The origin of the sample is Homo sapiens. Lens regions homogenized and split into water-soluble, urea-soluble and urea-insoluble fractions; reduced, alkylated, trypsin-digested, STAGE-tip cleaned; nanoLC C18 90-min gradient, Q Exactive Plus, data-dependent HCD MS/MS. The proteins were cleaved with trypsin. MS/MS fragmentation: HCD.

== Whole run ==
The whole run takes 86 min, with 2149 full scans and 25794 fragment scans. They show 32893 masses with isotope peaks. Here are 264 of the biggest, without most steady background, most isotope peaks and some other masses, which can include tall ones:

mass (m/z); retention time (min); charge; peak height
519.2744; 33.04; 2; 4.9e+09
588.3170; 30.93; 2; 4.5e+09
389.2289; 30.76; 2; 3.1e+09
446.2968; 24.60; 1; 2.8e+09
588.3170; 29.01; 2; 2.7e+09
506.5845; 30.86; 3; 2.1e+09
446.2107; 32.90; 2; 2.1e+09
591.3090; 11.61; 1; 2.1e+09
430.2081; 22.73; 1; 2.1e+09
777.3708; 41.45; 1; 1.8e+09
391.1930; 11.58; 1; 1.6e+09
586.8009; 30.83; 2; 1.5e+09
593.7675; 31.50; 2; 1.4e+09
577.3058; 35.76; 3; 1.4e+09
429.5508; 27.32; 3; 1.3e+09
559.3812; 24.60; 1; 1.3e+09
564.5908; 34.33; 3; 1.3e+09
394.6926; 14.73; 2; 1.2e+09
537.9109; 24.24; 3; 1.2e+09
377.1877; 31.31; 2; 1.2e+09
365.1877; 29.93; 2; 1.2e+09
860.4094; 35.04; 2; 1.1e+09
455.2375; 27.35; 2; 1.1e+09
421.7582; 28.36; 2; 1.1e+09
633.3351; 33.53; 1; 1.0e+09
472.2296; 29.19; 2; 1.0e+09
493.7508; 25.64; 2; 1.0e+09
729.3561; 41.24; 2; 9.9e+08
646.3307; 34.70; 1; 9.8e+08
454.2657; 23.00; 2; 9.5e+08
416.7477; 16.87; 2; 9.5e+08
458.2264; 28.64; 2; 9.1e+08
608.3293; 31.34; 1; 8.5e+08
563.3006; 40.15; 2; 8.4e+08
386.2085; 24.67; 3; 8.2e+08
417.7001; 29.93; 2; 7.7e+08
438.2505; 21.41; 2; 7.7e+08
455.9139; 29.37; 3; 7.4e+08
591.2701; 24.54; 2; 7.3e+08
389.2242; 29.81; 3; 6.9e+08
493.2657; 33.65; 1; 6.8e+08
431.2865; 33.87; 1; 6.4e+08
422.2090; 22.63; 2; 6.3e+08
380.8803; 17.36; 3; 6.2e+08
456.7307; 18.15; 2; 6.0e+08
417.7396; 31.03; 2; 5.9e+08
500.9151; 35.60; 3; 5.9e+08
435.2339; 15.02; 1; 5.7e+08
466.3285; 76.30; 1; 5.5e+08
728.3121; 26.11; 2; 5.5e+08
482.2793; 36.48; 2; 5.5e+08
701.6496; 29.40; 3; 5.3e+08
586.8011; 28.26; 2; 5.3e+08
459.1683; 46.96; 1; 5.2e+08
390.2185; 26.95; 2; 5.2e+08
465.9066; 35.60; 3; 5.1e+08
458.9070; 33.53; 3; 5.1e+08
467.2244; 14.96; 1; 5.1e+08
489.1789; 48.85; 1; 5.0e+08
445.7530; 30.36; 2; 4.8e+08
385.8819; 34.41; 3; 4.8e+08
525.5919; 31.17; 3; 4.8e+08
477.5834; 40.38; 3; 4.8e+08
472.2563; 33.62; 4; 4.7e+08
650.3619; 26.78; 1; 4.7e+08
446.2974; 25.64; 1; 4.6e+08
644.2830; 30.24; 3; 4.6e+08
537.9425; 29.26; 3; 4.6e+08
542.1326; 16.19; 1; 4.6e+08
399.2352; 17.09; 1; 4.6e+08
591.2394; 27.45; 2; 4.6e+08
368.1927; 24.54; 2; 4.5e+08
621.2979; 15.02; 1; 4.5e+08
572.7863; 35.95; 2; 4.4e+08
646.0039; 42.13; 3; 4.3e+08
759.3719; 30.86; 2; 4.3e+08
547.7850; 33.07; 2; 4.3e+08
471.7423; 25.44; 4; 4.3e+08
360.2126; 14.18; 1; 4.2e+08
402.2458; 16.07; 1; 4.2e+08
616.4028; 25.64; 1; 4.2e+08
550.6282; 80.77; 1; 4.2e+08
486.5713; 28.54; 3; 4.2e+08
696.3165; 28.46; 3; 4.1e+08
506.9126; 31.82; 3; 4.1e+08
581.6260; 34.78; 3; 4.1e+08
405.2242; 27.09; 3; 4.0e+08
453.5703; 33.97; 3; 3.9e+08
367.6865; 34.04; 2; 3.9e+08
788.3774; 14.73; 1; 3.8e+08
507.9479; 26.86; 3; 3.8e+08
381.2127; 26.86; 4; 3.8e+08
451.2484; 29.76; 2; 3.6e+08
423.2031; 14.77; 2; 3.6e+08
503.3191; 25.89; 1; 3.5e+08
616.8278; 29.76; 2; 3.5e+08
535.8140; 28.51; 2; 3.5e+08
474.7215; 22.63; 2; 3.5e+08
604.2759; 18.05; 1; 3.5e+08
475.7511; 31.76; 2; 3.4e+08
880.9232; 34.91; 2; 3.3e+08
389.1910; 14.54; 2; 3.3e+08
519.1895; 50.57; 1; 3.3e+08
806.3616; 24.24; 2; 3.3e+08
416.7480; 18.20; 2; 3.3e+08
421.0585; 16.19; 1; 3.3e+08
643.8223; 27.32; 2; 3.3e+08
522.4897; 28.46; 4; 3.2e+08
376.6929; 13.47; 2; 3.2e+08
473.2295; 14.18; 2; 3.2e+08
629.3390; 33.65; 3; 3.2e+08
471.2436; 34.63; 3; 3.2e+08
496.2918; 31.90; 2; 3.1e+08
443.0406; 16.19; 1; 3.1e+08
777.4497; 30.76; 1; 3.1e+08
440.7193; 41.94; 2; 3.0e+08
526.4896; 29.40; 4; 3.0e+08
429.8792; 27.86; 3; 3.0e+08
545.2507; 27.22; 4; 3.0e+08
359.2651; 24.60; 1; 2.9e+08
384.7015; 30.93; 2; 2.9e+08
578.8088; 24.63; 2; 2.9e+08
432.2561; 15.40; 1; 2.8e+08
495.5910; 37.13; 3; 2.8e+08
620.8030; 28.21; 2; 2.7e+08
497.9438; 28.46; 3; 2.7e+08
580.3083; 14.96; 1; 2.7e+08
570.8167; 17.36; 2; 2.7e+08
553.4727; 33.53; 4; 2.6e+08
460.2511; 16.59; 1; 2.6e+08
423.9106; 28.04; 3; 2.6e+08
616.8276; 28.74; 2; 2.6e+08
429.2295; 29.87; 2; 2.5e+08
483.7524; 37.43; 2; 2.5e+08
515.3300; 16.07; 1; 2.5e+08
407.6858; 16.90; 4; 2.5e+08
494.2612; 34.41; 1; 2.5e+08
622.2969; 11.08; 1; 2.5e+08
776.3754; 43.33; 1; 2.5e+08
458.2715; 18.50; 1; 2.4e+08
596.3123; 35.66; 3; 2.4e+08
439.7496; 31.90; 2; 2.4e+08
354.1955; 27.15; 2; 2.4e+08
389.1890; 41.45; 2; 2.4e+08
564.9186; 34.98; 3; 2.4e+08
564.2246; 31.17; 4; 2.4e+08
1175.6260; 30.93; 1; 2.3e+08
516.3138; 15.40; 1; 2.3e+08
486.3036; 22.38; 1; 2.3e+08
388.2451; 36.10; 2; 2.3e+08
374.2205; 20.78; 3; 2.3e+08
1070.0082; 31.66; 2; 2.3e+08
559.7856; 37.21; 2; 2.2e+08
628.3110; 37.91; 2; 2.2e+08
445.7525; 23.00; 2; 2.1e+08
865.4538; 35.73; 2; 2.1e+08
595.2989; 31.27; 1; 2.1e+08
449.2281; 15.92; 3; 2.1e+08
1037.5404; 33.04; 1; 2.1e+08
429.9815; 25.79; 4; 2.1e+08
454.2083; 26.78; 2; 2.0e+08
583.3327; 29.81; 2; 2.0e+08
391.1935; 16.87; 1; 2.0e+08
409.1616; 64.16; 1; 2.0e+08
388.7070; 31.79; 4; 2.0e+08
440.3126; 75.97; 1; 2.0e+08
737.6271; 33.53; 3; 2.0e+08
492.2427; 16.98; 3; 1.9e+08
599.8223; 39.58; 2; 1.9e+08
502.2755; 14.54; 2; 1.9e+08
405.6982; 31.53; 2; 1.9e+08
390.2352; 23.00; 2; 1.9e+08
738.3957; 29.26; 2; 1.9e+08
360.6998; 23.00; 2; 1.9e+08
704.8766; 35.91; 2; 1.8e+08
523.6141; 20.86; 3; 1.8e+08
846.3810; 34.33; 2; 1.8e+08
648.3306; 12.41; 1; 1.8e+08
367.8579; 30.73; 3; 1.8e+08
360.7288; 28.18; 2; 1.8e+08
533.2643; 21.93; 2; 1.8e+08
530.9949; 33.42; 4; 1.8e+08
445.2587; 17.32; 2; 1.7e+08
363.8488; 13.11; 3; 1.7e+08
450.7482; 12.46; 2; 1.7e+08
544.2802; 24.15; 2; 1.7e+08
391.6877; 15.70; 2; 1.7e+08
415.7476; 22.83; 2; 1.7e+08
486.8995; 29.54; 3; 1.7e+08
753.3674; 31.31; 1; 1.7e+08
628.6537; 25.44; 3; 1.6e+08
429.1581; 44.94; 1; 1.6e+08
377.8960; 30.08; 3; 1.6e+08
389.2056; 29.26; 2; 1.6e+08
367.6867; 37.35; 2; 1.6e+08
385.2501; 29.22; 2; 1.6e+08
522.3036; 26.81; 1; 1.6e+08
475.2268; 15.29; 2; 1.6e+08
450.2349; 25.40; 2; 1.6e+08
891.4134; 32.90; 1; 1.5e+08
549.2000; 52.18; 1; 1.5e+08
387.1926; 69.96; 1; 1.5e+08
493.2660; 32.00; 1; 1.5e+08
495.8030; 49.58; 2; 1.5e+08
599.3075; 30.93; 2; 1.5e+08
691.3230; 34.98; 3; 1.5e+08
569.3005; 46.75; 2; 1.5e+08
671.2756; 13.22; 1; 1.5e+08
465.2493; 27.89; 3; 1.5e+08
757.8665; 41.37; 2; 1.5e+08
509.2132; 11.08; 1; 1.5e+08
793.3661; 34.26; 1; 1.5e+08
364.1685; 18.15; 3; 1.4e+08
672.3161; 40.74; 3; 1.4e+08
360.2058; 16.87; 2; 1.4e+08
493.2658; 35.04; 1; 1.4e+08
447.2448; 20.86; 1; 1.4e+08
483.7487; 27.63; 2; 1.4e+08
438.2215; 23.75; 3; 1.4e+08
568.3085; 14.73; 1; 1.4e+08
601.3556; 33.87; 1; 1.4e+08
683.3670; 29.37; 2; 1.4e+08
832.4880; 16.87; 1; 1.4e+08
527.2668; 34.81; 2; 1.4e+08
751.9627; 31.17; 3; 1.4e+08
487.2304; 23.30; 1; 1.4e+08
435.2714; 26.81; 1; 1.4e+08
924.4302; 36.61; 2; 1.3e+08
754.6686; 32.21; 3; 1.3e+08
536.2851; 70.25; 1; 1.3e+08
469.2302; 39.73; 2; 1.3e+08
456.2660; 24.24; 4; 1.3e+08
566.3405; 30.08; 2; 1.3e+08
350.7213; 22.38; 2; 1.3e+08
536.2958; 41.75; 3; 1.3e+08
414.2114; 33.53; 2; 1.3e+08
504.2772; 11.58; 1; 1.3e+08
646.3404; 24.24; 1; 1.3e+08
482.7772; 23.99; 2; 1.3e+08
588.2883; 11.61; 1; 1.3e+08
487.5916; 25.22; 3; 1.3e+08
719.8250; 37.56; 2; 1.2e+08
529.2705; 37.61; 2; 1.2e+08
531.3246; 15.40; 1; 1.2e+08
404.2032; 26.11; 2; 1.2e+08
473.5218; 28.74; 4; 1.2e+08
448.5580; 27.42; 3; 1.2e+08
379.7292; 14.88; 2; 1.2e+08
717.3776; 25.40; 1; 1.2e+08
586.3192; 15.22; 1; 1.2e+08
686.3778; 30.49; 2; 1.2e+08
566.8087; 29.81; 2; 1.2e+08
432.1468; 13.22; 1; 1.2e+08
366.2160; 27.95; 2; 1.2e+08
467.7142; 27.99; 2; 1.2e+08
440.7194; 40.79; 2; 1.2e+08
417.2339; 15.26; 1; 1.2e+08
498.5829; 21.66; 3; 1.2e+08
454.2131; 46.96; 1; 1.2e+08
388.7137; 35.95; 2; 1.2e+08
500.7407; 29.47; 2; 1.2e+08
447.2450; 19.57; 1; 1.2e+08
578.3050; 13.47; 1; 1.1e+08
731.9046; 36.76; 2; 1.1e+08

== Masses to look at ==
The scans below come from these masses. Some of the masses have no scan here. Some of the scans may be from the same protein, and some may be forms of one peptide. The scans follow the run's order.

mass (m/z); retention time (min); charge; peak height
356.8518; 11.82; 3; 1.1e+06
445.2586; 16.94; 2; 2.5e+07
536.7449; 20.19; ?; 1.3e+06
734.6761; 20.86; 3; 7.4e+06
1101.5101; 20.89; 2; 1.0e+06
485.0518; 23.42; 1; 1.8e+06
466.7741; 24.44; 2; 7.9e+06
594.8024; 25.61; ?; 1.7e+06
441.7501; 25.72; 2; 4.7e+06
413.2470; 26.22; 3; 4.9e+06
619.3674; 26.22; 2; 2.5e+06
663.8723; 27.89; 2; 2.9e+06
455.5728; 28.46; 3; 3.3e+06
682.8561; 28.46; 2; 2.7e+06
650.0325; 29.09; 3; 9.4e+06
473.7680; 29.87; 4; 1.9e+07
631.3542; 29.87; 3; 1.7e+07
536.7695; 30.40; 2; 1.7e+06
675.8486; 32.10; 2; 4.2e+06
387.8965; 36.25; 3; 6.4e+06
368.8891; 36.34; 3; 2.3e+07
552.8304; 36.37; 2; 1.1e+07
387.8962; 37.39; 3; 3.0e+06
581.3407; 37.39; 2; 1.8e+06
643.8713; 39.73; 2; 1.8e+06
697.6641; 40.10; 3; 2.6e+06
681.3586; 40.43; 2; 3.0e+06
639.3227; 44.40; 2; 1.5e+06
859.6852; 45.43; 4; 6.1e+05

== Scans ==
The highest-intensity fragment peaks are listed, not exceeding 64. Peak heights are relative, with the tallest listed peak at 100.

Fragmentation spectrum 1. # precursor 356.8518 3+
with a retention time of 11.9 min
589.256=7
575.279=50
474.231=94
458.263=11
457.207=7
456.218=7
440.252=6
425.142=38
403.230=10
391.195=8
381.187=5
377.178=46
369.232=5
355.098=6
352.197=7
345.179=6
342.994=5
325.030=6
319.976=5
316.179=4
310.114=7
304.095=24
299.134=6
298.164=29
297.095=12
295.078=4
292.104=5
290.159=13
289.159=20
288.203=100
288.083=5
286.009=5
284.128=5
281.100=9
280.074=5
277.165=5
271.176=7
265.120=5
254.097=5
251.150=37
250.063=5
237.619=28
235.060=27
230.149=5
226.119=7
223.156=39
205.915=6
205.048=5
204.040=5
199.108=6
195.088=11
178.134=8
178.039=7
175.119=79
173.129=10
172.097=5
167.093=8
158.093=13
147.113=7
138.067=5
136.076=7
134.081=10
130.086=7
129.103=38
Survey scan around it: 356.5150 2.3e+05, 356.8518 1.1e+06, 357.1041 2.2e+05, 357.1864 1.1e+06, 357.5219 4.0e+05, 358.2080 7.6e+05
Potential peptides:
- HITKDPSDR - 0.99
Assigned peaks:
m/z 158.09: y1-NH3
m/z 175.12: y1
m/z 223.16: a2
m/z 230.15: internal TK
m/z 237.62: y4 2+
m/z 251.15: b2
m/z 289.16: b5-H2O 2+
m/z 298.16: b5 2+
m/z 345.18: internal TKD
m/z 352.20: b3
m/z 377.18: y3
m/z 456.22: y4-H2O
m/z 457.21: y4-NH3
m/z 458.26: internal ITKD
m/z 474.23: y4
m/z 589.26: y5

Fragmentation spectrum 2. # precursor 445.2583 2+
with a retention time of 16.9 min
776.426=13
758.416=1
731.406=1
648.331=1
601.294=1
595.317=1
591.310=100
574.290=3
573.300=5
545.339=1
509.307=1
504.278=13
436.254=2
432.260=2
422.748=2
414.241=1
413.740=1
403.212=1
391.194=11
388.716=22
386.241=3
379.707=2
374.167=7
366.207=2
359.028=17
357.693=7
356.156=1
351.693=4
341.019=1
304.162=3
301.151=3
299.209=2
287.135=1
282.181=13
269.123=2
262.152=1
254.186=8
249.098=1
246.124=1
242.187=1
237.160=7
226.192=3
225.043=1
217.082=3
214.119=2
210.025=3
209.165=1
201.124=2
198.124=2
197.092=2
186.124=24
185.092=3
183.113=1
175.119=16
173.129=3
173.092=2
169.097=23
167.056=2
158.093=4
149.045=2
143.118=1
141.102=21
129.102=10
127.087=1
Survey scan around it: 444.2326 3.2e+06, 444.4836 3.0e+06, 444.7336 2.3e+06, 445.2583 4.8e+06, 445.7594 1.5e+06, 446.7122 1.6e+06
Potential peptides:
- LKEEKSR - 0.45
- IKSGESLR - 0.15
- another sequence or form - 0.40
Assigned peaks (best match):
m/z 158.09: y1-NH3
m/z 175.12: y1
m/z 242.19: b2
m/z 262.15: y2
m/z 388.72: y6 2+
m/z 436.25: precursor-H2O 2+
m/z 648.33: y5
m/z 758.42: y6-H2O
m/z 776.43: y6

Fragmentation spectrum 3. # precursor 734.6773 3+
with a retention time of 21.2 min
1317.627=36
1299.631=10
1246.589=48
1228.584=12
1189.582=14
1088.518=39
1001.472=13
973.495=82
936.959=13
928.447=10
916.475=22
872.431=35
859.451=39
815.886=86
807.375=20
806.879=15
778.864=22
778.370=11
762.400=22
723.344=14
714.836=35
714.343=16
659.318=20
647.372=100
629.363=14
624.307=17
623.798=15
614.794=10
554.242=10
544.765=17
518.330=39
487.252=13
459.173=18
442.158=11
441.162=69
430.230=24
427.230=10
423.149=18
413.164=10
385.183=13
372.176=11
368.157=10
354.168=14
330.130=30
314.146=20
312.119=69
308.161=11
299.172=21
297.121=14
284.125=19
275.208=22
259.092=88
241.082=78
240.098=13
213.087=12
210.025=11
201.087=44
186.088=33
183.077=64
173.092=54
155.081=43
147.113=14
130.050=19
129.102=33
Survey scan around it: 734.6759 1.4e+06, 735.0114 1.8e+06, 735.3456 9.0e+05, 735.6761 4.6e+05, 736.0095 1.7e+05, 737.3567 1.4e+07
Potential peptides:
- EAEELGQQAGTN(deam)GGPDQ(deam)GSVKK - 0.99
Assigned peaks:
m/z 129.10: y1-H2O
m/z 147.11: y1
m/z 155.08: internal GP
m/z 173.09: a2
m/z 183.08: b2-H2O
m/z 186.09: internal GQ
m/z 201.09: b2
m/z 213.09: internal PD
m/z 241.08: internal EE-H2O
m/z 259.09: internal EE
m/z 275.21: y2
m/z 299.17: internal LGQ
m/z 312.12: b3-H2O
m/z 314.15: internal GQQ
m/z 330.13: b3
m/z 354.17: internal EEL-H2O
m/z 372.18: internal EEL
m/z 385.18: internal GQQA
m/z 427.23: internal LGQQ
m/z 430.23: y8 2+
m/z 441.16: b4-H2O
m/z 459.17: b4
m/z 487.25: y10 2+
m/z 518.33: y5
m/z 544.77: y11 2+
m/z 554.24: b5-H2O
m/z 614.79: y13-H2O 2+
m/z 623.80: y13 2+
m/z 629.36: y6-H2O
m/z 647.37: y6
m/z 659.32: y14 2+
m/z 714.34: y15-H2O 2+
m/z 714.84: y15-NH3 2+
m/z 723.34: y15 2+
m/z 762.40: y7
m/z 778.37: y16-H2O 2+
m/z 778.86: y16-NH3 2+
m/z 806.88: y17-H2O 2+
m/z 807.38: y17-NH3 2+
m/z 815.89: y17 2+
m/z 859.45: y8
m/z 872.43: y18 2+
m/z 916.48: y9
m/z 936.96: y19 2+
m/z 973.50: y10
m/z 1001.47: y20 2+
m/z 1088.52: y11
m/z 1228.58: y13-H2O
m/z 1246.59: y13
m/z 1317.63: y14

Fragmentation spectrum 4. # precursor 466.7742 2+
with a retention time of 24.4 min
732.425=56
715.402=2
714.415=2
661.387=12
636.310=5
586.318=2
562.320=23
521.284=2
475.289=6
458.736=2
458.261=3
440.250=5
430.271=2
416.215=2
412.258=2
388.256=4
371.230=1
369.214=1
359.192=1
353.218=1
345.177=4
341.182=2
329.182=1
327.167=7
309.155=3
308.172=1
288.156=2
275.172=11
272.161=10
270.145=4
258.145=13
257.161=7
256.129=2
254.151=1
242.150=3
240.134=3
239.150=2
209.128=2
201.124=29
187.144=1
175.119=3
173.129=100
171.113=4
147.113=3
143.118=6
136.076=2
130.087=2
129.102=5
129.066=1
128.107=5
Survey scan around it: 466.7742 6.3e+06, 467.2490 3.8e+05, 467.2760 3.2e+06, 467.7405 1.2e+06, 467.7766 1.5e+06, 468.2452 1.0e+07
Potential peptides:
- SIAVSSIQK - 0.99
Assigned peaks:
m/z 129.10: y1-H2O
m/z 130.09: y1-NH3
m/z 143.12: internal AV-CO
m/z 147.11: y1
m/z 171.11: internal AV
m/z 173.13: a2
m/z 201.12: b2
m/z 242.15: internal IQ
m/z 254.15: b3-H2O
m/z 257.16: y2-H2O
m/z 258.15: y2-NH3
m/z 270.15: internal SSI-H2O
m/z 272.16: b3
m/z 275.17: y2
m/z 288.16: internal SSI
m/z 329.18: internal SIQ
m/z 345.18: internal AVSS
m/z 353.22: b4-H2O
m/z 371.23: b4
m/z 388.26: y3
m/z 416.22: internal SSIQ
m/z 440.25: b5-H2O
m/z 458.26: b5
m/z 475.29: y4
m/z 562.32: y5
m/z 661.39: y6
m/z 714.42: y7-H2O
m/z 715.40: y7-NH3
m/z 732.43: y7

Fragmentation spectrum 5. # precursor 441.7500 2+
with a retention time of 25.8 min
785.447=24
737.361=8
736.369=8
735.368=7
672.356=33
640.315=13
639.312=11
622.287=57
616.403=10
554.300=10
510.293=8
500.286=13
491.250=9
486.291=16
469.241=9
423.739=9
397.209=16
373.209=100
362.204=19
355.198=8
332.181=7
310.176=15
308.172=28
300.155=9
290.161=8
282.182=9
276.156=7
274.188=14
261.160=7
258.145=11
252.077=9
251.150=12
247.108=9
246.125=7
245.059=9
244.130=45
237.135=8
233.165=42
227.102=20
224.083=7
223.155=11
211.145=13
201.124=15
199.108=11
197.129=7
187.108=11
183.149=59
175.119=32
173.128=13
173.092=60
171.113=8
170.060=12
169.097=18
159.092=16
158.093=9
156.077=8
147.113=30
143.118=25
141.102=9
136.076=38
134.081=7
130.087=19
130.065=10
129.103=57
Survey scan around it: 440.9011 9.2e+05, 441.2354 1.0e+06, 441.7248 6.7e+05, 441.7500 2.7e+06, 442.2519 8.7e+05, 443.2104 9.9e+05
Potential peptides:
- PLGEIPEK - 0.99
Assigned peaks:
m/z 129.10: y1-H2O
m/z 130.09: y1-NH3
m/z 147.11: y1
m/z 183.15: a2
m/z 211.15: b2
m/z 258.15: y2-H2O
m/z 276.16: y2
m/z 300.16: internal LGE
m/z 308.17: y5 2+
m/z 355.20: y3-H2O
m/z 373.21: y3
m/z 397.21: b4
m/z 486.29: y4
m/z 510.29: b5
m/z 672.36: y6
m/z 785.45: y7

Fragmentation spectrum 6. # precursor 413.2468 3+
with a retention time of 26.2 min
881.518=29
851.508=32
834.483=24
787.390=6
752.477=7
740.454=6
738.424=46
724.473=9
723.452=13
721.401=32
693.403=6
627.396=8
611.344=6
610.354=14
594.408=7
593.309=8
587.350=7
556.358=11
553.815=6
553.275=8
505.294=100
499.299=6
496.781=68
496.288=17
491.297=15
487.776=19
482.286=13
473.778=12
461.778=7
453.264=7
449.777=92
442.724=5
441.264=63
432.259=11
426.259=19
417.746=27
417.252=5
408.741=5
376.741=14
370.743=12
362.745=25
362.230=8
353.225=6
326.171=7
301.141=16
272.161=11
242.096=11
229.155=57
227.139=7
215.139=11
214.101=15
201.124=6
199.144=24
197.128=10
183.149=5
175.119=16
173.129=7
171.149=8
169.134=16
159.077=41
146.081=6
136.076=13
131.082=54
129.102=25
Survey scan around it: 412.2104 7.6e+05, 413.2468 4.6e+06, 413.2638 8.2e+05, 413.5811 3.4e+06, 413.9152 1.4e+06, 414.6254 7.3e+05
Potential peptides:
- SALKRPVEQPL - 0.99
Assigned peaks:
m/z 131.08: a2
m/z 159.08: b2
m/z 169.13: internal PV-CO
m/z 197.13: internal PV
m/z 229.16: y2
m/z 272.16: b3
m/z 326.17: internal PVE
m/z 376.74: b7 2+
m/z 432.26: b8-H2O 2+
m/z 441.26: b8 2+
m/z 496.29: b9-H2O 2+
m/z 496.78: b9-NH3 2+
m/z 505.29: b9 2+
m/z 553.82: b10 2+
m/z 556.36: b5
m/z 752.48: b7
m/z 881.52: b8

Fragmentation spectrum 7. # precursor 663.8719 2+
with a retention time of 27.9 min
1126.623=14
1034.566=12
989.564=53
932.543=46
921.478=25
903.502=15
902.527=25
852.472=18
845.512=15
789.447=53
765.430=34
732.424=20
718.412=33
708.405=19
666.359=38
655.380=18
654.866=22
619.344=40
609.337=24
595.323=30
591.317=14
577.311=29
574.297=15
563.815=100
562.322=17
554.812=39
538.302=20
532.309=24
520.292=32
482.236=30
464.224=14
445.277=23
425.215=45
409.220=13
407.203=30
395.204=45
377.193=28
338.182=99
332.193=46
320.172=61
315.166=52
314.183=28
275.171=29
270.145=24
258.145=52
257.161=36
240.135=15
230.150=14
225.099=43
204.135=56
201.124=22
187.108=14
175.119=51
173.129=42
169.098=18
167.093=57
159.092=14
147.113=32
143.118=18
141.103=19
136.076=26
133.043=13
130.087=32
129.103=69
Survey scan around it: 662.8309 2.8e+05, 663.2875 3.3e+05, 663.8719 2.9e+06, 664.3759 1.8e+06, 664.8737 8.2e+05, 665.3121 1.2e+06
Potential peptides: unknown

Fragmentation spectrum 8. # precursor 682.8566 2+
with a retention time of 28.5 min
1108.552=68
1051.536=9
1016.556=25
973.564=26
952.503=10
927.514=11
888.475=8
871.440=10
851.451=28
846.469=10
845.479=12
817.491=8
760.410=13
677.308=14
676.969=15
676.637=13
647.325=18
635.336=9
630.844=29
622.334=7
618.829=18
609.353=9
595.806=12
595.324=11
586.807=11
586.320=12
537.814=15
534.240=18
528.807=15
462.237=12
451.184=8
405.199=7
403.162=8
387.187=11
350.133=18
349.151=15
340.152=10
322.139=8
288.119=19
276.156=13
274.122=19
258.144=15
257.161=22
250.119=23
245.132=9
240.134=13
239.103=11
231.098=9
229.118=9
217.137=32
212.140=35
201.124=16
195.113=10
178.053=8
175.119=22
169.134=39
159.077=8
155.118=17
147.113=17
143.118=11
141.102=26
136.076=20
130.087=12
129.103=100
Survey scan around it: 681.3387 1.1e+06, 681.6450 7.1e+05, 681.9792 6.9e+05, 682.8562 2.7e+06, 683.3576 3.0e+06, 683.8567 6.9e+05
Potential peptides:
- (cam)-AKGYQLLEEEK - 0.85
- another sequence or form - 0.15
Assigned peaks:
m/z 129.10: y1-H2O
m/z 130.09: y1-NH3
m/z 136.08: imm Y
m/z 147.11: y1
m/z 240.13: b2-NH3
m/z 257.16: b2
m/z 258.14: y2-H2O
m/z 276.16: y2
m/z 349.15: internal GYQ
m/z 387.19: y3-H2O
m/z 405.20: y3
m/z 462.24: internal GYQL
m/z 534.24: y4
m/z 618.83: y10 2+
m/z 647.33: y5
m/z 760.41: y6
m/z 871.44: y7-NH3
m/z 888.48: y7
m/z 1051.54: y8
m/z 1108.55: y9

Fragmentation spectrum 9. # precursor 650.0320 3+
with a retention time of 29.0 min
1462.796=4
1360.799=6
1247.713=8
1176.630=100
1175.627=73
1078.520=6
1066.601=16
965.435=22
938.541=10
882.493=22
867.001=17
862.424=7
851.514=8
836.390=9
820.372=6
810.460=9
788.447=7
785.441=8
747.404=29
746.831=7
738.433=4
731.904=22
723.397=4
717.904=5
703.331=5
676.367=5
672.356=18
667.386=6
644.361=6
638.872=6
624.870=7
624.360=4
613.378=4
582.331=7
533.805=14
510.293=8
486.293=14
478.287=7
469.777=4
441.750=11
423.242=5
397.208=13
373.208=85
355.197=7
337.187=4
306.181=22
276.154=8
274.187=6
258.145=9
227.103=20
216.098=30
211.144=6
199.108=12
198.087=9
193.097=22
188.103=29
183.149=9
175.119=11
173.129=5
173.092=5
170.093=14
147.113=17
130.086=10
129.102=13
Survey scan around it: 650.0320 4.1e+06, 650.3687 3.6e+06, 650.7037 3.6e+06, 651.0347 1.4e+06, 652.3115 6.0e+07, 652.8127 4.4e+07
Against scan 5, the neutral mass is about 1065.59 Da heavier. The peaks in common include scan 5's y1, y2, y3, y4, y6 and y7. Shifted by that mass: that scan's b4 to 1462.80 (b13 here).
Potential peptides:
- (cam)-SALKRPVEQPLGEIPEK - 0.70
- another sequence or form - 0.30
Assigned peaks:
m/z 129.10: y1-H2O
m/z 130.09: y1-NH3
m/z 147.11: y1
m/z 183.15: internal PL-CO
m/z 188.10: a2
m/z 198.09: b2-H2O
m/z 199.11: internal PE-CO
m/z 211.14: internal PL
m/z 216.10: b2
m/z 227.10: internal PE
m/z 258.15: y2-H2O
m/z 276.15: y2
m/z 355.20: y3-H2O
m/z 373.21: y3
m/z 397.21: internal PLGE
m/z 441.75: y8 2+
m/z 469.78: b8 2+
m/z 486.29: y4
m/z 510.29: internal PLGEI
m/z 533.81: b9 2+
m/z 582.33: b10 2+
m/z 613.38: b5
m/z 638.87: b11 2+
m/z 644.36: precursor-NH3 3+
m/z 667.39: b12 2+
m/z 672.36: y6
m/z 723.40: b13-NH3 2+
m/z 731.90: b13 2+
m/z 785.44: y7
m/z 788.45: b14 2+
m/z 810.46: y14 2+
m/z 867.00: y15 2+
m/z 882.49: y8
m/z 938.54: b8
m/z 1066.60: b9
m/z 1462.80: b13

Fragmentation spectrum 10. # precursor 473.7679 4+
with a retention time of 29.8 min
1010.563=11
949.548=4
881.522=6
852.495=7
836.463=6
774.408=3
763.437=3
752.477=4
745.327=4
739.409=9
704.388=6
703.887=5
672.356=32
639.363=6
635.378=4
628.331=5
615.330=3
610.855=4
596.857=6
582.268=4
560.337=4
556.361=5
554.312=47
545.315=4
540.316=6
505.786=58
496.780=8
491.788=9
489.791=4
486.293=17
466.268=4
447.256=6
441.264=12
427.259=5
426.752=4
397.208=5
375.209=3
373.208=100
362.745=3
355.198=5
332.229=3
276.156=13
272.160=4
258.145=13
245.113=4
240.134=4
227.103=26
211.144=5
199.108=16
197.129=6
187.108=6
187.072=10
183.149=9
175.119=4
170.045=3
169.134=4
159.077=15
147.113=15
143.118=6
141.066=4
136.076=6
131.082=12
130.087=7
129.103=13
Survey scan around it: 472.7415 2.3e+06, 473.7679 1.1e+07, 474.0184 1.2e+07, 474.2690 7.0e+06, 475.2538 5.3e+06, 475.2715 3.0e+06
Relative to scan 6, this peptide measures about 654.32 Da heavier. The peaks in common include scan 6's b2, b3, b5, b7, b8 and b8 2+. Moved by the same mass, divided by the ion's charge: scan 6's b7 2+ to 703.89 (b13 2+ here).
Potential peptides:
- SALKRPVEQ(deam)PLGEIPEK - 0.99
Assigned peaks:
m/z 129.10: y1-H2O
m/z 130.09: y1-NH3
m/z 131.08: a2
m/z 141.07: b2-H2O
m/z 147.11: y1
m/z 159.08: b2
m/z 169.13: internal PV-CO
m/z 183.15: internal PL-CO
m/z 187.07: internal GE
m/z 187.11: y3 2+
m/z 197.13: internal PV
m/z 199.11: internal Q(deam)P-CO
m/z 211.14: internal PL
m/z 227.10: internal Q(deam)P
m/z 258.15: y2-H2O
m/z 272.16: b3
m/z 276.16: y2
m/z 355.20: y3-H2O
m/z 373.21: y3
m/z 397.21: internal Q(deam)PLG
m/z 441.26: b8 2+
m/z 486.29: y4
m/z 496.78: b9-H2O 2+
m/z 505.79: b9 2+
m/z 554.31: b10 2+
m/z 556.36: b5
m/z 610.86: b11 2+
m/z 615.33: y5
m/z 639.36: b12 2+
m/z 672.36: y6
m/z 703.89: b13 2+
m/z 704.39: b13 2+ isotope
m/z 752.48: b7
m/z 881.52: b8
m/z 1010.56: b9

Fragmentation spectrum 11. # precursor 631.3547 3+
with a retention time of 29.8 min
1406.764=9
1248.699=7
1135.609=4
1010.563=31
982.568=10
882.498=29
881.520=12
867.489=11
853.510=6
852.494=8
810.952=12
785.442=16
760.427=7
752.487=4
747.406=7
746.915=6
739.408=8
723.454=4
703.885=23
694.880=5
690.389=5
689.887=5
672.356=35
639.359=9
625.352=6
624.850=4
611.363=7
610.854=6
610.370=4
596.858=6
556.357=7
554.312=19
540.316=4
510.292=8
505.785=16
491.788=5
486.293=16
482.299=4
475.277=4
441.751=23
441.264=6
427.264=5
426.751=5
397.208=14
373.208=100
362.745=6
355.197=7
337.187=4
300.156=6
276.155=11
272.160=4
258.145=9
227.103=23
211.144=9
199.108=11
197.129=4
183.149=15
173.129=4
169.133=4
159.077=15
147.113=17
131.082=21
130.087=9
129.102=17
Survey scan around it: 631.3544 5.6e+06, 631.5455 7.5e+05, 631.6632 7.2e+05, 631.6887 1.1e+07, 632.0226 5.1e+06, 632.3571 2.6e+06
The same neutral mass as scan 10, in a different charge state and at about the same time. Recurring here: that scan's b11 2+, b12 2+, b13 2+, y1, y2, y3, y4 and y6.
Potential peptides:
- SALKRPVEQ(deam)PLGEIPEK - 0.99
Assigned peaks:
m/z 129.10: y1-H2O
m/z 130.09: y1-NH3
m/z 131.08: a2
m/z 147.11: y1
m/z 159.08: b2
m/z 169.13: internal PV-CO
m/z 183.15: internal PL-CO
m/z 197.13: internal PV
m/z 199.11: internal Q(deam)P-CO
m/z 211.14: internal PL
m/z 227.10: internal Q(deam)P
m/z 258.15: y2-H2O
m/z 272.16: b3
m/z 276.16: y2
m/z 300.16: internal LGE
m/z 355.20: y3-H2O
m/z 373.21: y3
m/z 397.21: internal Q(deam)PLG
m/z 441.26: b8 2+
m/z 441.75: y8 2+
m/z 486.29: y4
m/z 505.79: b9 2+
m/z 510.29: internal PLGEI
m/z 554.31: b10 2+
m/z 556.36: b5
m/z 610.85: b11 2+
m/z 625.35: precursor-H2O 3+
m/z 639.36: b12 2+
m/z 672.36: y6
m/z 694.88: b13-H2O 2+
m/z 703.89: b13 2+
m/z 760.43: b14 2+
m/z 785.44: y7
m/z 810.95: y14 2+
m/z 867.49: y15 2+
m/z 881.52: b8
m/z 882.50: y8
m/z 982.57: a9
m/z 1010.56: b9
m/z 1406.76: b13

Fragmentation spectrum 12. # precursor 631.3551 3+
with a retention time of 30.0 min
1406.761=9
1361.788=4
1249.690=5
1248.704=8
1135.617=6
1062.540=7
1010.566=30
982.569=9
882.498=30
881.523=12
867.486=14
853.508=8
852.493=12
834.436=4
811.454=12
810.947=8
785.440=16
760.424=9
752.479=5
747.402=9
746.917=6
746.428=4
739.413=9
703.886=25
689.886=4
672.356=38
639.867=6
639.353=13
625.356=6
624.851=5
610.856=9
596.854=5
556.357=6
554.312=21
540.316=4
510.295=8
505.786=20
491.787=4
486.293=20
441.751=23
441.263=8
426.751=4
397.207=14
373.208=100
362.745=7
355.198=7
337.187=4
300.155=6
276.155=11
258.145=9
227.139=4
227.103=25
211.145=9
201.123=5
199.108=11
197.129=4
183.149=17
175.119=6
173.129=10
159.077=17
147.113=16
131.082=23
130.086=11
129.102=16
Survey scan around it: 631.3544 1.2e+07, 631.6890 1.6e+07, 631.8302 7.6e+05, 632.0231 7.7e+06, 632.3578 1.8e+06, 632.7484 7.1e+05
Same neutral mass as scan 10, in a different charge state and at about the same time. Shared peaks include that scan's b10 2+, b11 2+, b13 2+, y1, y2, y3, y4 and y6.
Potential peptides:
- SALKRPVEQ(deam)PLGEIPEK - 0.99
Assigned peaks:
m/z 129.10: y1-H2O
m/z 130.09: y1-NH3
m/z 131.08: a2
m/z 147.11: y1
m/z 159.08: b2
m/z 183.15: internal PL-CO
m/z 197.13: internal PV
m/z 199.11: internal Q(deam)P-CO
m/z 211.15: internal PL
m/z 227.10: internal Q(deam)P
m/z 258.15: y2-H2O
m/z 276.16: y2
m/z 300.16: internal LGE
m/z 355.20: y3-H2O
m/z 373.21: y3
m/z 397.21: internal Q(deam)PLG
m/z 441.26: b8 2+
m/z 441.75: y8 2+
m/z 486.29: y4
m/z 505.79: b9 2+
m/z 510.30: internal PLGEI
m/z 554.31: b10 2+
m/z 556.36: b5
m/z 610.86: b11 2+
m/z 625.36: precursor-H2O 3+
m/z 672.36: y6
m/z 703.89: b13 2+
m/z 752.48: b7
m/z 760.42: b14 2+
m/z 785.44: y7
m/z 810.95: y14 2+
m/z 811.45: y14 2+ isotope
m/z 867.49: y15 2+
m/z 881.52: b8
m/z 882.50: y8
m/z 982.57: a9
m/z 1010.57: b9
m/z 1406.76: b13

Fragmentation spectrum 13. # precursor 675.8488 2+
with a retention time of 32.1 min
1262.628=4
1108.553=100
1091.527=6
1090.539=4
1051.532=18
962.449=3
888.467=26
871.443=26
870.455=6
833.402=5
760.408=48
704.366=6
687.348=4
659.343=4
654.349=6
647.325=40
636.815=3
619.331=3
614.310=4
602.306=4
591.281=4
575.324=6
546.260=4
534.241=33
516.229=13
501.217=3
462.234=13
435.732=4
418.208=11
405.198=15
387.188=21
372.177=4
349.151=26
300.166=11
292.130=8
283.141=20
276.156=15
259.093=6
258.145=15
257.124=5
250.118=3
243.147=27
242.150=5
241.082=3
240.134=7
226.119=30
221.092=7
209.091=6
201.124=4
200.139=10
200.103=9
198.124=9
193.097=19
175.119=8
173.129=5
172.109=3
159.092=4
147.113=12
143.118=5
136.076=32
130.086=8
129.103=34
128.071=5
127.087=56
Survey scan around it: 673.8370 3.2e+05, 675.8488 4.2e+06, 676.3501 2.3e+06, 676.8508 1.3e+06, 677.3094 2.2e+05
Relative to scan 8, the neutral mass is about 14.02 Da lighter. Recurring here: scan 8's y2, y3, y4, y5, y6, y7, y8 and y9. Moved by the same mass: that scan's b2 to 243.15.
Potential peptides:
- AK(carb)GYQLLEEEK - 0.90
Assigned peaks:
m/z 129.10: y1-H2O
m/z 130.09: y1-NH3
m/z 136.08: imm Y
m/z 147.11: y1
m/z 193.10: internal GY-CO
m/z 221.09: internal GY
m/z 226.12: b2-NH3
m/z 241.08: internal EE-H2O
m/z 242.15: internal QL
m/z 243.15: b2
m/z 258.15: y2-H2O
m/z 259.09: internal EE
m/z 276.16: y2
m/z 283.14: b3-NH3
m/z 292.13: internal YQ
m/z 300.17: b3
m/z 349.15: internal GYQ
m/z 372.18: internal LEE
m/z 387.19: y3-H2O
m/z 405.20: y3
m/z 435.73: y7-H2O 2+
m/z 462.23: internal GYQL
m/z 501.22: internal LEEE
m/z 516.23: y4-H2O
m/z 534.24: y4
m/z 647.33: y5
m/z 687.35: b6-NH3
m/z 704.37: b6
m/z 760.41: y6
m/z 870.46: y7-H2O
m/z 871.44: y7-NH3
m/z 888.47: y7
m/z 1051.53: y8
m/z 1090.54: y9-H2O
m/z 1091.53: y9-NH3
m/z 1108.55: y9
m/z 1262.63: y10-NH3

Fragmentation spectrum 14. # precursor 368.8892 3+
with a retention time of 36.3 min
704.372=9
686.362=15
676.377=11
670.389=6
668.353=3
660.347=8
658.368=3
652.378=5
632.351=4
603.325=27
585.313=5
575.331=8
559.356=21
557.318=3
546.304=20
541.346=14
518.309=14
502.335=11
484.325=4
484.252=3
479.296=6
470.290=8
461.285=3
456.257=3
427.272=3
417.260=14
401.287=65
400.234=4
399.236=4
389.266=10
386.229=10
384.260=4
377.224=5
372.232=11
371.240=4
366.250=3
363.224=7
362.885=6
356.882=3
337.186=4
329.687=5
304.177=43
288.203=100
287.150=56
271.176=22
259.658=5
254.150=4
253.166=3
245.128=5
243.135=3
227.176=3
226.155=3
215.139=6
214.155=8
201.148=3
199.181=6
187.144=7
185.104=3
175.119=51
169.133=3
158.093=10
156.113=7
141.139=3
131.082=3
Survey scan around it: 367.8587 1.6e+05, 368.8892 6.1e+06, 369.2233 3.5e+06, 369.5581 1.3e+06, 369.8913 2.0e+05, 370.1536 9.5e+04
Potential peptides:
- FRLEGTLLR - 0.99
Assigned peaks:
m/z 158.09: y1-NH3
m/z 175.12: y1
m/z 187.14: internal TL-CO
m/z 199.18: internal LL-CO
m/z 201.15: y3 2+
m/z 215.14: internal TL
m/z 227.18: internal LL
m/z 243.14: internal LE
m/z 271.18: y2-NH3
m/z 287.15: b2-NH3
m/z 288.20: y2
m/z 304.18: b2
m/z 362.89: precursor-H2O 3+
m/z 384.26: y3-NH3
m/z 389.27: a3
m/z 399.24: internal RLE
m/z 400.23: b3-NH3
m/z 401.29: y3
m/z 417.26: b3
m/z 456.26: internal RLEG
m/z 470.29: y8-H2O 2+
m/z 479.30: y8 2+
m/z 484.33: y4-H2O
m/z 502.34: y4
m/z 518.31: a4
m/z 541.35: y5-H2O
m/z 546.30: b4
m/z 559.36: y5
m/z 575.33: a5
m/z 585.31: b5-H2O
m/z 603.33: b5
m/z 670.39: y6-H2O
m/z 676.38: a6
m/z 686.36: b6-H2O
m/z 704.37: b6

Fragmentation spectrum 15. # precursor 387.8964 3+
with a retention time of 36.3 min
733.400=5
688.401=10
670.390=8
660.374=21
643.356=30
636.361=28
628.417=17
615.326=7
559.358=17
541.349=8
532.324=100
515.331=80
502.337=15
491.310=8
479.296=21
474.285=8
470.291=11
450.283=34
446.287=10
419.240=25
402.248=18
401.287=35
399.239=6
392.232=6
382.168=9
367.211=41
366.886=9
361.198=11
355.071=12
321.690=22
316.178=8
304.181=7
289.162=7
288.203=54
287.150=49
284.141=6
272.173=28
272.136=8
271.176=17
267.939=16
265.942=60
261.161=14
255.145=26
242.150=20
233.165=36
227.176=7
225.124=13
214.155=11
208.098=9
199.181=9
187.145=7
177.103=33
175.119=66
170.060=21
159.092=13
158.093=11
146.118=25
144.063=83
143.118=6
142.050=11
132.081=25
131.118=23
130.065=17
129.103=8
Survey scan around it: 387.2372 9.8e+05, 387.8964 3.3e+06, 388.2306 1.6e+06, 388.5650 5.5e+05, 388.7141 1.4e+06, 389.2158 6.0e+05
Relative to scan 14, this peptide measures about 57.02 Da heavier. Recurring here: that scan's y1, y2, y3, y4, y5 and y8 2+. Moved by the same mass: that scan's b2 to 361.20, b3 to 474.29.
Potential peptides:
- (cam)-FRLEGTLLR - 0.85
- another sequence or form - 0.15
Assigned peaks:
m/z 158.09: y1-NH3
m/z 175.12: y1
m/z 177.10: a1
m/z 271.18: y2-NH3
m/z 288.20: y2
m/z 361.20: b2
m/z 401.29: y3
m/z 446.29: a3
m/z 470.29: y8-H2O 2+
m/z 474.29: b3
m/z 479.30: y8 2+
m/z 502.34: y4
m/z 541.35: y5-H2O
m/z 559.36: y5
m/z 670.39: y6-H2O
m/z 688.40: y6

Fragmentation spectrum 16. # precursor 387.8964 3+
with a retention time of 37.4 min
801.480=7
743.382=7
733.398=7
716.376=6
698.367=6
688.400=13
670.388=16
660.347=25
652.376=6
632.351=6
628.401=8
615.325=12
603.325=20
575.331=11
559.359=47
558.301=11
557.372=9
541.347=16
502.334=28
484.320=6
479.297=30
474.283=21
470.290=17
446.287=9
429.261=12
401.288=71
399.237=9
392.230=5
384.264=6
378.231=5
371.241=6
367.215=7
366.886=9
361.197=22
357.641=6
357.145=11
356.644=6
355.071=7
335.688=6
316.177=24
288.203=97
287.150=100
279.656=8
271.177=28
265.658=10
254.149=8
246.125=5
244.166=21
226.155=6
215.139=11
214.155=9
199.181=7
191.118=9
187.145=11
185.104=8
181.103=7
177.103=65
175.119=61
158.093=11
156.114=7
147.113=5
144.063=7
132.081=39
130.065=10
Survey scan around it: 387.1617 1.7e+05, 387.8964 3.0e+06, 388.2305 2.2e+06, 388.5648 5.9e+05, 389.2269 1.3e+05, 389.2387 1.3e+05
The same precursor as scan 15. The peaks in common include scan 15's b3, y1, y2, y3, y4, y5, y6 and y8 2+.
Potential peptides:
- (cam)-FRLEGTLLR - 0.90
Assigned peaks:
m/z 158.09: y1-NH3
m/z 175.12: y1
m/z 177.10: a1
m/z 181.10: b2 2+
m/z 187.15: internal TL-CO
m/z 215.14: internal TL
m/z 271.18: y2-NH3
m/z 288.20: y2
m/z 361.20: b2
m/z 384.26: y3-NH3
m/z 399.24: internal RLE
m/z 401.29: y3
m/z 446.29: a3
m/z 470.29: y8-H2O 2+
m/z 474.28: b3
m/z 479.30: y8 2+
m/z 484.32: y4-H2O
m/z 502.33: y4
m/z 541.35: y5-H2O
m/z 559.36: y5
m/z 575.33: a4
m/z 603.33: b4
m/z 632.35: a5
m/z 660.35: b5
m/z 670.39: y6-H2O
m/z 688.40: y6
m/z 743.38: b6-H2O
m/z 801.48: y7

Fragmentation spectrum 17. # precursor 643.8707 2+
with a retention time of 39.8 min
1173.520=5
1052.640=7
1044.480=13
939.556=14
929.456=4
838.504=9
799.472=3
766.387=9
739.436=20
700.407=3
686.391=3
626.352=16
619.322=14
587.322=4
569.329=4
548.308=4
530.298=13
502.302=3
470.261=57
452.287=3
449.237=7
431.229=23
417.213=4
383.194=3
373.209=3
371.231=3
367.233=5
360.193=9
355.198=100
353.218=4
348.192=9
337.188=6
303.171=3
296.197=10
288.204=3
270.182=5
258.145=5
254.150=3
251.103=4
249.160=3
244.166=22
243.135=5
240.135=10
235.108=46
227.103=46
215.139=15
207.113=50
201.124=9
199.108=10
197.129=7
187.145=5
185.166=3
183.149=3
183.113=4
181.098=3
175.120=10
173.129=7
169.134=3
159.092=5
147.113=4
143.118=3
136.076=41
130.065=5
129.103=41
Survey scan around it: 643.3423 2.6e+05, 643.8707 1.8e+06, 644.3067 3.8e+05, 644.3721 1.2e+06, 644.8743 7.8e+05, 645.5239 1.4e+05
Potential peptides:
- AYLTVLGVPEKP - 0.99
Assigned peaks:
m/z 136.08: imm Y
m/z 169.13: internal VP-CO
m/z 173.13: internal TV-CO
m/z 183.11: internal TV-H2O
m/z 187.15: internal LT-CO
m/z 197.13: internal VP
m/z 199.11: internal PE-CO
m/z 201.12: internal TV
m/z 207.11: a2
m/z 215.14: internal LT
m/z 227.10: internal PE
m/z 235.11: b2
m/z 240.14: internal EK-H2O
m/z 244.17: y2
m/z 254.15: internal GVP
m/z 258.15: internal EK
m/z 270.18: internal VLG
m/z 348.19: b3
m/z 355.20: y3-H2O
m/z 367.23: internal LGVP
m/z 371.23: internal TVLG
m/z 373.21: y3
m/z 383.19: internal GVPE
m/z 431.23: b4-H2O
m/z 449.24: b4
m/z 470.26: y4
m/z 530.30: b5-H2O
m/z 548.31: b5
m/z 569.33: y5
m/z 626.35: y6
m/z 700.41: b7-H2O
m/z 739.44: y7
m/z 799.47: b8-H2O
m/z 838.50: y8
m/z 939.56: y9
m/z 1052.64: y10

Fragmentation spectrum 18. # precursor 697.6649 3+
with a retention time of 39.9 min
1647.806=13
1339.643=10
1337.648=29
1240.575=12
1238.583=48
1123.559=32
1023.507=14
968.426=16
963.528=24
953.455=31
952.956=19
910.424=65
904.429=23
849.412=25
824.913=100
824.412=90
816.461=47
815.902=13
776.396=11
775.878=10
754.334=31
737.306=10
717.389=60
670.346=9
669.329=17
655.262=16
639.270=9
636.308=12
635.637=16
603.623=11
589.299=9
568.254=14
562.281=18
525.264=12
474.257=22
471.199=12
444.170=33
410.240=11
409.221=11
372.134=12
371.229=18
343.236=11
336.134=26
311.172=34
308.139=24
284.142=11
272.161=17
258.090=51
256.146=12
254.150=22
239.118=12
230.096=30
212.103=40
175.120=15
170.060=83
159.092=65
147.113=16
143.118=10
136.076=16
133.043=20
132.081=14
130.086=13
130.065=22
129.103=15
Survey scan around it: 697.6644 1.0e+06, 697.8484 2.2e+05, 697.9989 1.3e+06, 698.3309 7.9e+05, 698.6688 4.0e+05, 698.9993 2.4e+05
Potential peptides:
- WPC(cam)PNVVDC(cam)FVSRPTEK - 0.99
Assigned peaks:
m/z 129.10: y1-H2O
m/z 130.09: y1-NH3
m/z 133.04: imm C(cam)
m/z 147.11: y1
m/z 159.09: imm W
m/z 212.10: internal PN
m/z 230.10: internal PC(cam)-CO
m/z 256.15: a2
m/z 258.09: internal PC(cam)
m/z 284.14: b2
m/z 311.17: internal PNV
m/z 372.13: internal C(cam)PN
m/z 410.24: internal PNVV
m/z 444.17: b3
m/z 471.20: internal C(cam)PNV
m/z 474.26: y4
m/z 525.26: internal PNVVD
m/z 562.28: y9 2+
m/z 568.25: internal PC(cam)PNV
m/z 635.64: y16 3+
m/z 655.26: b5
m/z 669.33: y11 2+
m/z 717.39: y6
m/z 737.31: b6-NH3
m/z 754.33: b6
m/z 775.88: y13 2+
m/z 815.90: y14-NH3 2+
m/z 816.46: y7
m/z 824.41: y14 2+
m/z 824.91: y14 2+ isotope
m/z 904.43: y15 2+
m/z 952.96: y16 2+
m/z 953.46: y16 2+ isotope
m/z 963.53: y8
m/z 968.43: b8
m/z 1123.56: y9
m/z 1238.58: y10
m/z 1337.65: y11
m/z 1647.81: y14

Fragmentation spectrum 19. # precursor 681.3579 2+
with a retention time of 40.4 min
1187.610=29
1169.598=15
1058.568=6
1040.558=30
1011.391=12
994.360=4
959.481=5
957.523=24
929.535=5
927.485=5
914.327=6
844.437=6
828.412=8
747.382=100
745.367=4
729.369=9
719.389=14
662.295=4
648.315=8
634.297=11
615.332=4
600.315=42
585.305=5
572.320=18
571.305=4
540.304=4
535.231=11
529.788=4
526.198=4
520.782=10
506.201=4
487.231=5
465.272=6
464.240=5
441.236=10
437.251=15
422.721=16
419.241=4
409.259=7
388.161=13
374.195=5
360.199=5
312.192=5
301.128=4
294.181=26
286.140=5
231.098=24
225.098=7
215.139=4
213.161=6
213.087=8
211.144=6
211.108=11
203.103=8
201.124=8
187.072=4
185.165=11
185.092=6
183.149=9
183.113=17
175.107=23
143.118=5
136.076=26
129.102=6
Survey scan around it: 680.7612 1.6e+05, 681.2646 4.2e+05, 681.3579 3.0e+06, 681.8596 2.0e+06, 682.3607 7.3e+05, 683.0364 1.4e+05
Potential peptides:
- IVSHYFPLTEVG - 0.99
Assigned peaks:
m/z 136.08: imm Y
m/z 175.11: y2
m/z 183.15: internal PL-CO
m/z 185.17: a2
m/z 203.10: internal TE-CO
m/z 211.14: internal PL
m/z 213.09: internal TE-H2O
m/z 213.16: b2
m/z 215.14: internal LT
m/z 225.10: internal SH
m/z 231.10: internal TE
m/z 286.14: y3-H2O
m/z 294.18: internal PLT-H2O
m/z 301.13: internal HY
m/z 312.19: internal PLT
m/z 374.20: b6 2+
m/z 388.16: internal SHY
m/z 409.26: a4
m/z 419.24: b4-H2O
m/z 422.72: b7 2+
m/z 437.25: b4
m/z 441.24: internal PLTE
m/z 487.23: internal VSHY
m/z 520.78: b9-H2O 2+
m/z 529.79: b9 2+
m/z 535.23: internal SHYF
m/z 540.30: internal PLTEV
m/z 572.32: a5
m/z 585.31: b10-H2O 2+
m/z 600.32: b5
m/z 615.33: y6
m/z 719.39: a6
m/z 729.37: b6-H2O
m/z 747.38: b6
m/z 844.44: b7
m/z 957.52: b8
m/z 1040.56: b9-H2O
m/z 1058.57: b9
m/z 1169.60: b10-H2O
m/z 1187.61: b10

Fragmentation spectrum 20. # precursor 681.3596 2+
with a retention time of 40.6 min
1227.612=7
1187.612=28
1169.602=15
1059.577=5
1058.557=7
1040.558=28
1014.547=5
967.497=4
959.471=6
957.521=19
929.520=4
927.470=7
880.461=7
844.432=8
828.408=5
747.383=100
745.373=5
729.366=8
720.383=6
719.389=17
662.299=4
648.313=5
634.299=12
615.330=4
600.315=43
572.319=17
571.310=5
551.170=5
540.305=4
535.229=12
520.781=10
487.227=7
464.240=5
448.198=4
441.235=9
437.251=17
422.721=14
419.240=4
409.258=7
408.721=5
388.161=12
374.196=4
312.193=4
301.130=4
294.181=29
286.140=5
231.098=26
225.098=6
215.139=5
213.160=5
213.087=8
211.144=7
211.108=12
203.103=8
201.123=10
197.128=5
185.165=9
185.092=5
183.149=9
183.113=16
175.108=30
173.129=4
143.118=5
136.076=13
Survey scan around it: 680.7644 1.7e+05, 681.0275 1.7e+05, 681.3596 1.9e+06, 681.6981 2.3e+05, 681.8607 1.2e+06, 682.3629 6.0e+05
Same precursor as scan 19 and at about the same time. Shared peaks include that scan's b6, b6 2+, b7, b7 2+, b8, b10, y2 and y6.
Potential peptides:
- IVSHYFPLTEVG - 0.99
Assigned peaks:
m/z 136.08: imm Y
m/z 175.11: y2
m/z 183.15: internal PL-CO
m/z 185.17: a2
m/z 197.13: internal LT-H2O
m/z 203.10: internal TE-CO
m/z 211.14: internal PL
m/z 213.09: internal TE-H2O
m/z 213.16: b2
m/z 215.14: internal LT
m/z 225.10: internal SH
m/z 231.10: internal TE
m/z 286.14: y3-H2O
m/z 294.18: internal PLT-H2O
m/z 301.13: internal HY
m/z 312.19: internal PLT
m/z 374.20: b6 2+
m/z 388.16: internal SHY
m/z 409.26: a4
m/z 419.24: b4-H2O
m/z 422.72: b7 2+
m/z 437.25: b4
m/z 441.24: internal PLTE
m/z 448.20: internal HYF
m/z 487.23: internal VSHY
m/z 520.78: b9-H2O 2+
m/z 535.23: internal SHYF
m/z 540.31: internal PLTEV
m/z 572.32: a5
m/z 600.32: b5
m/z 615.33: y6
m/z 719.39: a6
m/z 729.37: b6-H2O
m/z 747.38: b6
m/z 844.43: b7
m/z 929.52: a8
m/z 957.52: b8
m/z 1040.56: b9-H2O
m/z 1169.60: b10-H2O
m/z 1187.61: b10

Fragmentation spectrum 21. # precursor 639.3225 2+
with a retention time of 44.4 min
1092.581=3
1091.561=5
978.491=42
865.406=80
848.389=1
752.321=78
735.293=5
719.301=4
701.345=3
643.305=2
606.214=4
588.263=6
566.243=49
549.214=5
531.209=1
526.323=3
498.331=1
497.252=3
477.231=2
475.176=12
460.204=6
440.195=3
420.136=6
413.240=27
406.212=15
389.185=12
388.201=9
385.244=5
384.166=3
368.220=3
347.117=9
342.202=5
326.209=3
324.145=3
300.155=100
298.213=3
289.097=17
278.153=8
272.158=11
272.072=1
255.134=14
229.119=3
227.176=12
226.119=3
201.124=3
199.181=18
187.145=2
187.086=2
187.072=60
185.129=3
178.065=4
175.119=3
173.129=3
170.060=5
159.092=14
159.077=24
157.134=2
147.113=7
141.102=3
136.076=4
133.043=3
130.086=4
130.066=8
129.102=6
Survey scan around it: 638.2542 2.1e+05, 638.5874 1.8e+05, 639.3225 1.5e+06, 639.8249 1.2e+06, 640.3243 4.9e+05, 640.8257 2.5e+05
Potential peptides:
- DALLLWC(cam)QMK - 0.99
Assigned peaks:
m/z 129.10: y1-H2O
m/z 130.09: y1-NH3
m/z 133.04: imm C(cam)
m/z 147.11: y1
m/z 157.13: internal AL-CO
m/z 159.08: a2
m/z 159.09: imm W
m/z 185.13: internal AL
m/z 187.07: b2
m/z 199.18: internal LL-CO
m/z 227.18: internal LL
m/z 272.16: a3
m/z 278.15: y2
m/z 289.10: internal C(cam)Q
m/z 298.21: internal ALL
m/z 300.16: b3
m/z 347.12: internal WC(cam)
m/z 385.24: a4
m/z 388.20: y3-H2O
m/z 389.19: y3-NH3
m/z 406.21: y3
m/z 413.24: b4
m/z 420.14: internal C(cam)QM
m/z 460.20: internal LWC(cam)
m/z 475.18: internal WC(cam)Q
m/z 498.33: a5
m/z 526.32: b5
m/z 549.21: y4-NH3
m/z 566.24: y4
m/z 588.26: internal LWC(cam)Q
m/z 606.21: internal WC(cam)QM
m/z 735.29: y5-NH3
m/z 752.32: y5
m/z 865.41: y6
m/z 978.49: y7

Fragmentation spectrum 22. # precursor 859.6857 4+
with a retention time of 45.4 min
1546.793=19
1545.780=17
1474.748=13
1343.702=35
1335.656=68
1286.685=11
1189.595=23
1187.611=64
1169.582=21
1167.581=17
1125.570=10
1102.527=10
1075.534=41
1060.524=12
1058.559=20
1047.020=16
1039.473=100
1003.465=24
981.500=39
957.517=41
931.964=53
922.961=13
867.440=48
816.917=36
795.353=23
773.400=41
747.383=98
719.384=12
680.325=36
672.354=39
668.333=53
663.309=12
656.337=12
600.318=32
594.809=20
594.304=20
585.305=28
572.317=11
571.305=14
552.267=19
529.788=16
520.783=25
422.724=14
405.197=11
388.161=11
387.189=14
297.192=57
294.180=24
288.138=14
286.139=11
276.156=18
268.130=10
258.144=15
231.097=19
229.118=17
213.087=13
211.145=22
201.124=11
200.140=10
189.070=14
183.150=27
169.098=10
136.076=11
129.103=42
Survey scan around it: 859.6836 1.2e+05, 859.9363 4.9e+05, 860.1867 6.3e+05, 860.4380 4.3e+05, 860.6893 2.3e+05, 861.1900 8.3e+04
Against scan 20, the neutral mass is about 2074.01 Da heavier. Shared peaks include scan 20's b5, b6, b7 2+, b8 and b10.
Potential peptides:
- IVSHYFPLTEVGMVETSPLPAKPFN(deam)QFEEK - 0.95
Assigned peaks:
m/z 129.10: y1-H2O
m/z 136.08: imm Y
m/z 169.10: internal PA
m/z 183.15: internal PL-CO
m/z 189.07: internal GM
m/z 200.14: internal AK
m/z 201.12: internal EV-CO
m/z 211.15: internal PL
m/z 213.09: internal TE-H2O
m/z 229.12: internal EV
m/z 231.10: internal TE
m/z 258.14: y2-H2O
m/z 268.13: internal EVG-H2O
m/z 276.16: y2
m/z 286.14: internal EVG
m/z 288.14: internal VGM
m/z 297.19: internal PAK
m/z 387.19: y3-H2O
m/z 388.16: internal SHY
m/z 405.20: y3
m/z 422.72: b7 2+
m/z 520.78: b9-H2O 2+
m/z 529.79: b9 2+
m/z 552.27: y4
m/z 572.32: a5
m/z 585.31: b10-H2O 2+
m/z 594.30: b10 2+
m/z 594.81: b10 2+ isotope
m/z 600.32: b5
m/z 656.34: internal PAKPFN(deam)
m/z 663.31: y5-NH3
m/z 668.33: y11 2+
m/z 672.35: b12 2+
m/z 680.33: y5
m/z 719.38: a6
m/z 747.38: b6
m/z 773.40: y13 2+
m/z 795.35: y6
m/z 816.92: y14 2+
m/z 867.44: y15 2+
m/z 922.96: y16-H2O 2+
m/z 931.96: y16 2+
m/z 957.52: b8
m/z 981.50: y17 2+
m/z 1039.47: y8
m/z 1047.02: y18 2+
m/z 1058.56: b9
m/z 1075.53: y19 2+
m/z 1167.58: y9
m/z 1187.61: b10
m/z 1189.60: y21 2+
m/z 1286.69: b11
m/z 1335.66: y11
m/z 1343.70: b12
m/z 1474.75: b13
m/z 1545.78: y13
m/z 1546.79: y13 isotope

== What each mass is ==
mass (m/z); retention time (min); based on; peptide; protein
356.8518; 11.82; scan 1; HITKDPSDR; CYB5R2
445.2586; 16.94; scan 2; LKEEKSR (only a guess); -
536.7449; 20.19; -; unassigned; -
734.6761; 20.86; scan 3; EAEELGQQAGTN(deam)GGPDQ(deam)GSVKK; GJA8
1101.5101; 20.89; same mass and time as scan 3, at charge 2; EAEELGQQAGTN(deam)GGPDQ(deam)GSVKK; GJA8
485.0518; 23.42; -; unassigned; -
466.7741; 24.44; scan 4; SIAVSSIQK; GJA8
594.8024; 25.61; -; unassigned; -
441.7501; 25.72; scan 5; PLGEIPEK; GJA8
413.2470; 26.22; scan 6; SALKRPVEQPL; GJA8
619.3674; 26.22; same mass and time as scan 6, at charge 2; SALKRPVEQPL; GJA8
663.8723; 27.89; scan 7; unassigned; -
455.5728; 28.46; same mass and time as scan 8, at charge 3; (cam)-AKGYQLLEEEK; GJA8
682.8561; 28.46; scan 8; (cam)-AKGYQLLEEEK; GJA8
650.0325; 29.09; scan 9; (cam)-SALKRPVEQPLGEIPEK (uncertain); GJA8, if the peptide is right
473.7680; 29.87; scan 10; SALKRPVEQ(deam)PLGEIPEK; GJA8
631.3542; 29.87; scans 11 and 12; SALKRPVEQ(deam)PLGEIPEK; GJA8
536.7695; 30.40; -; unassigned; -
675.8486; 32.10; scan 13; AK(carb)GYQLLEEEK; GJA8
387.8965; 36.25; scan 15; (cam)-FRLEGTLLR; GJA8
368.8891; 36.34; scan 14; FRLEGTLLR; GJA8
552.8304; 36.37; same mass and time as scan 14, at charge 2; FRLEGTLLR; GJA8
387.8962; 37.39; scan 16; (cam)-FRLEGTLLR; GJA8
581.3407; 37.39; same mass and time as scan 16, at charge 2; (cam)-FRLEGTLLR; GJA8
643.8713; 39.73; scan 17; AYLTVLGVPEKP; CADM2
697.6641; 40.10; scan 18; WPC(cam)PNVVDC(cam)FVSRPTEK; GJA8
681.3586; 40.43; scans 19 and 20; IVSHYFPLTEVG; GJA8
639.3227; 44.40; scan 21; DALLLWC(cam)QMK; SPTBN1 (or a close relative)
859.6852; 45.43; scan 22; IVSHYFPLTEVGMVETSPLPAKPFN(deam)QFEEK; GJA8

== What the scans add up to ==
- Scans 3, 4, 5, 6, 8, 10, 11, 12, 13, 14, 15, 16, 18, 19, 20 and 22: 10 peptides of Gap junction alpha-8 protein (GJA8, P48165). These scans cover residues 110-131, 141-149, 186-202, 234-250 and 254-303 of its 433 residues. Scan 9 may belong here too.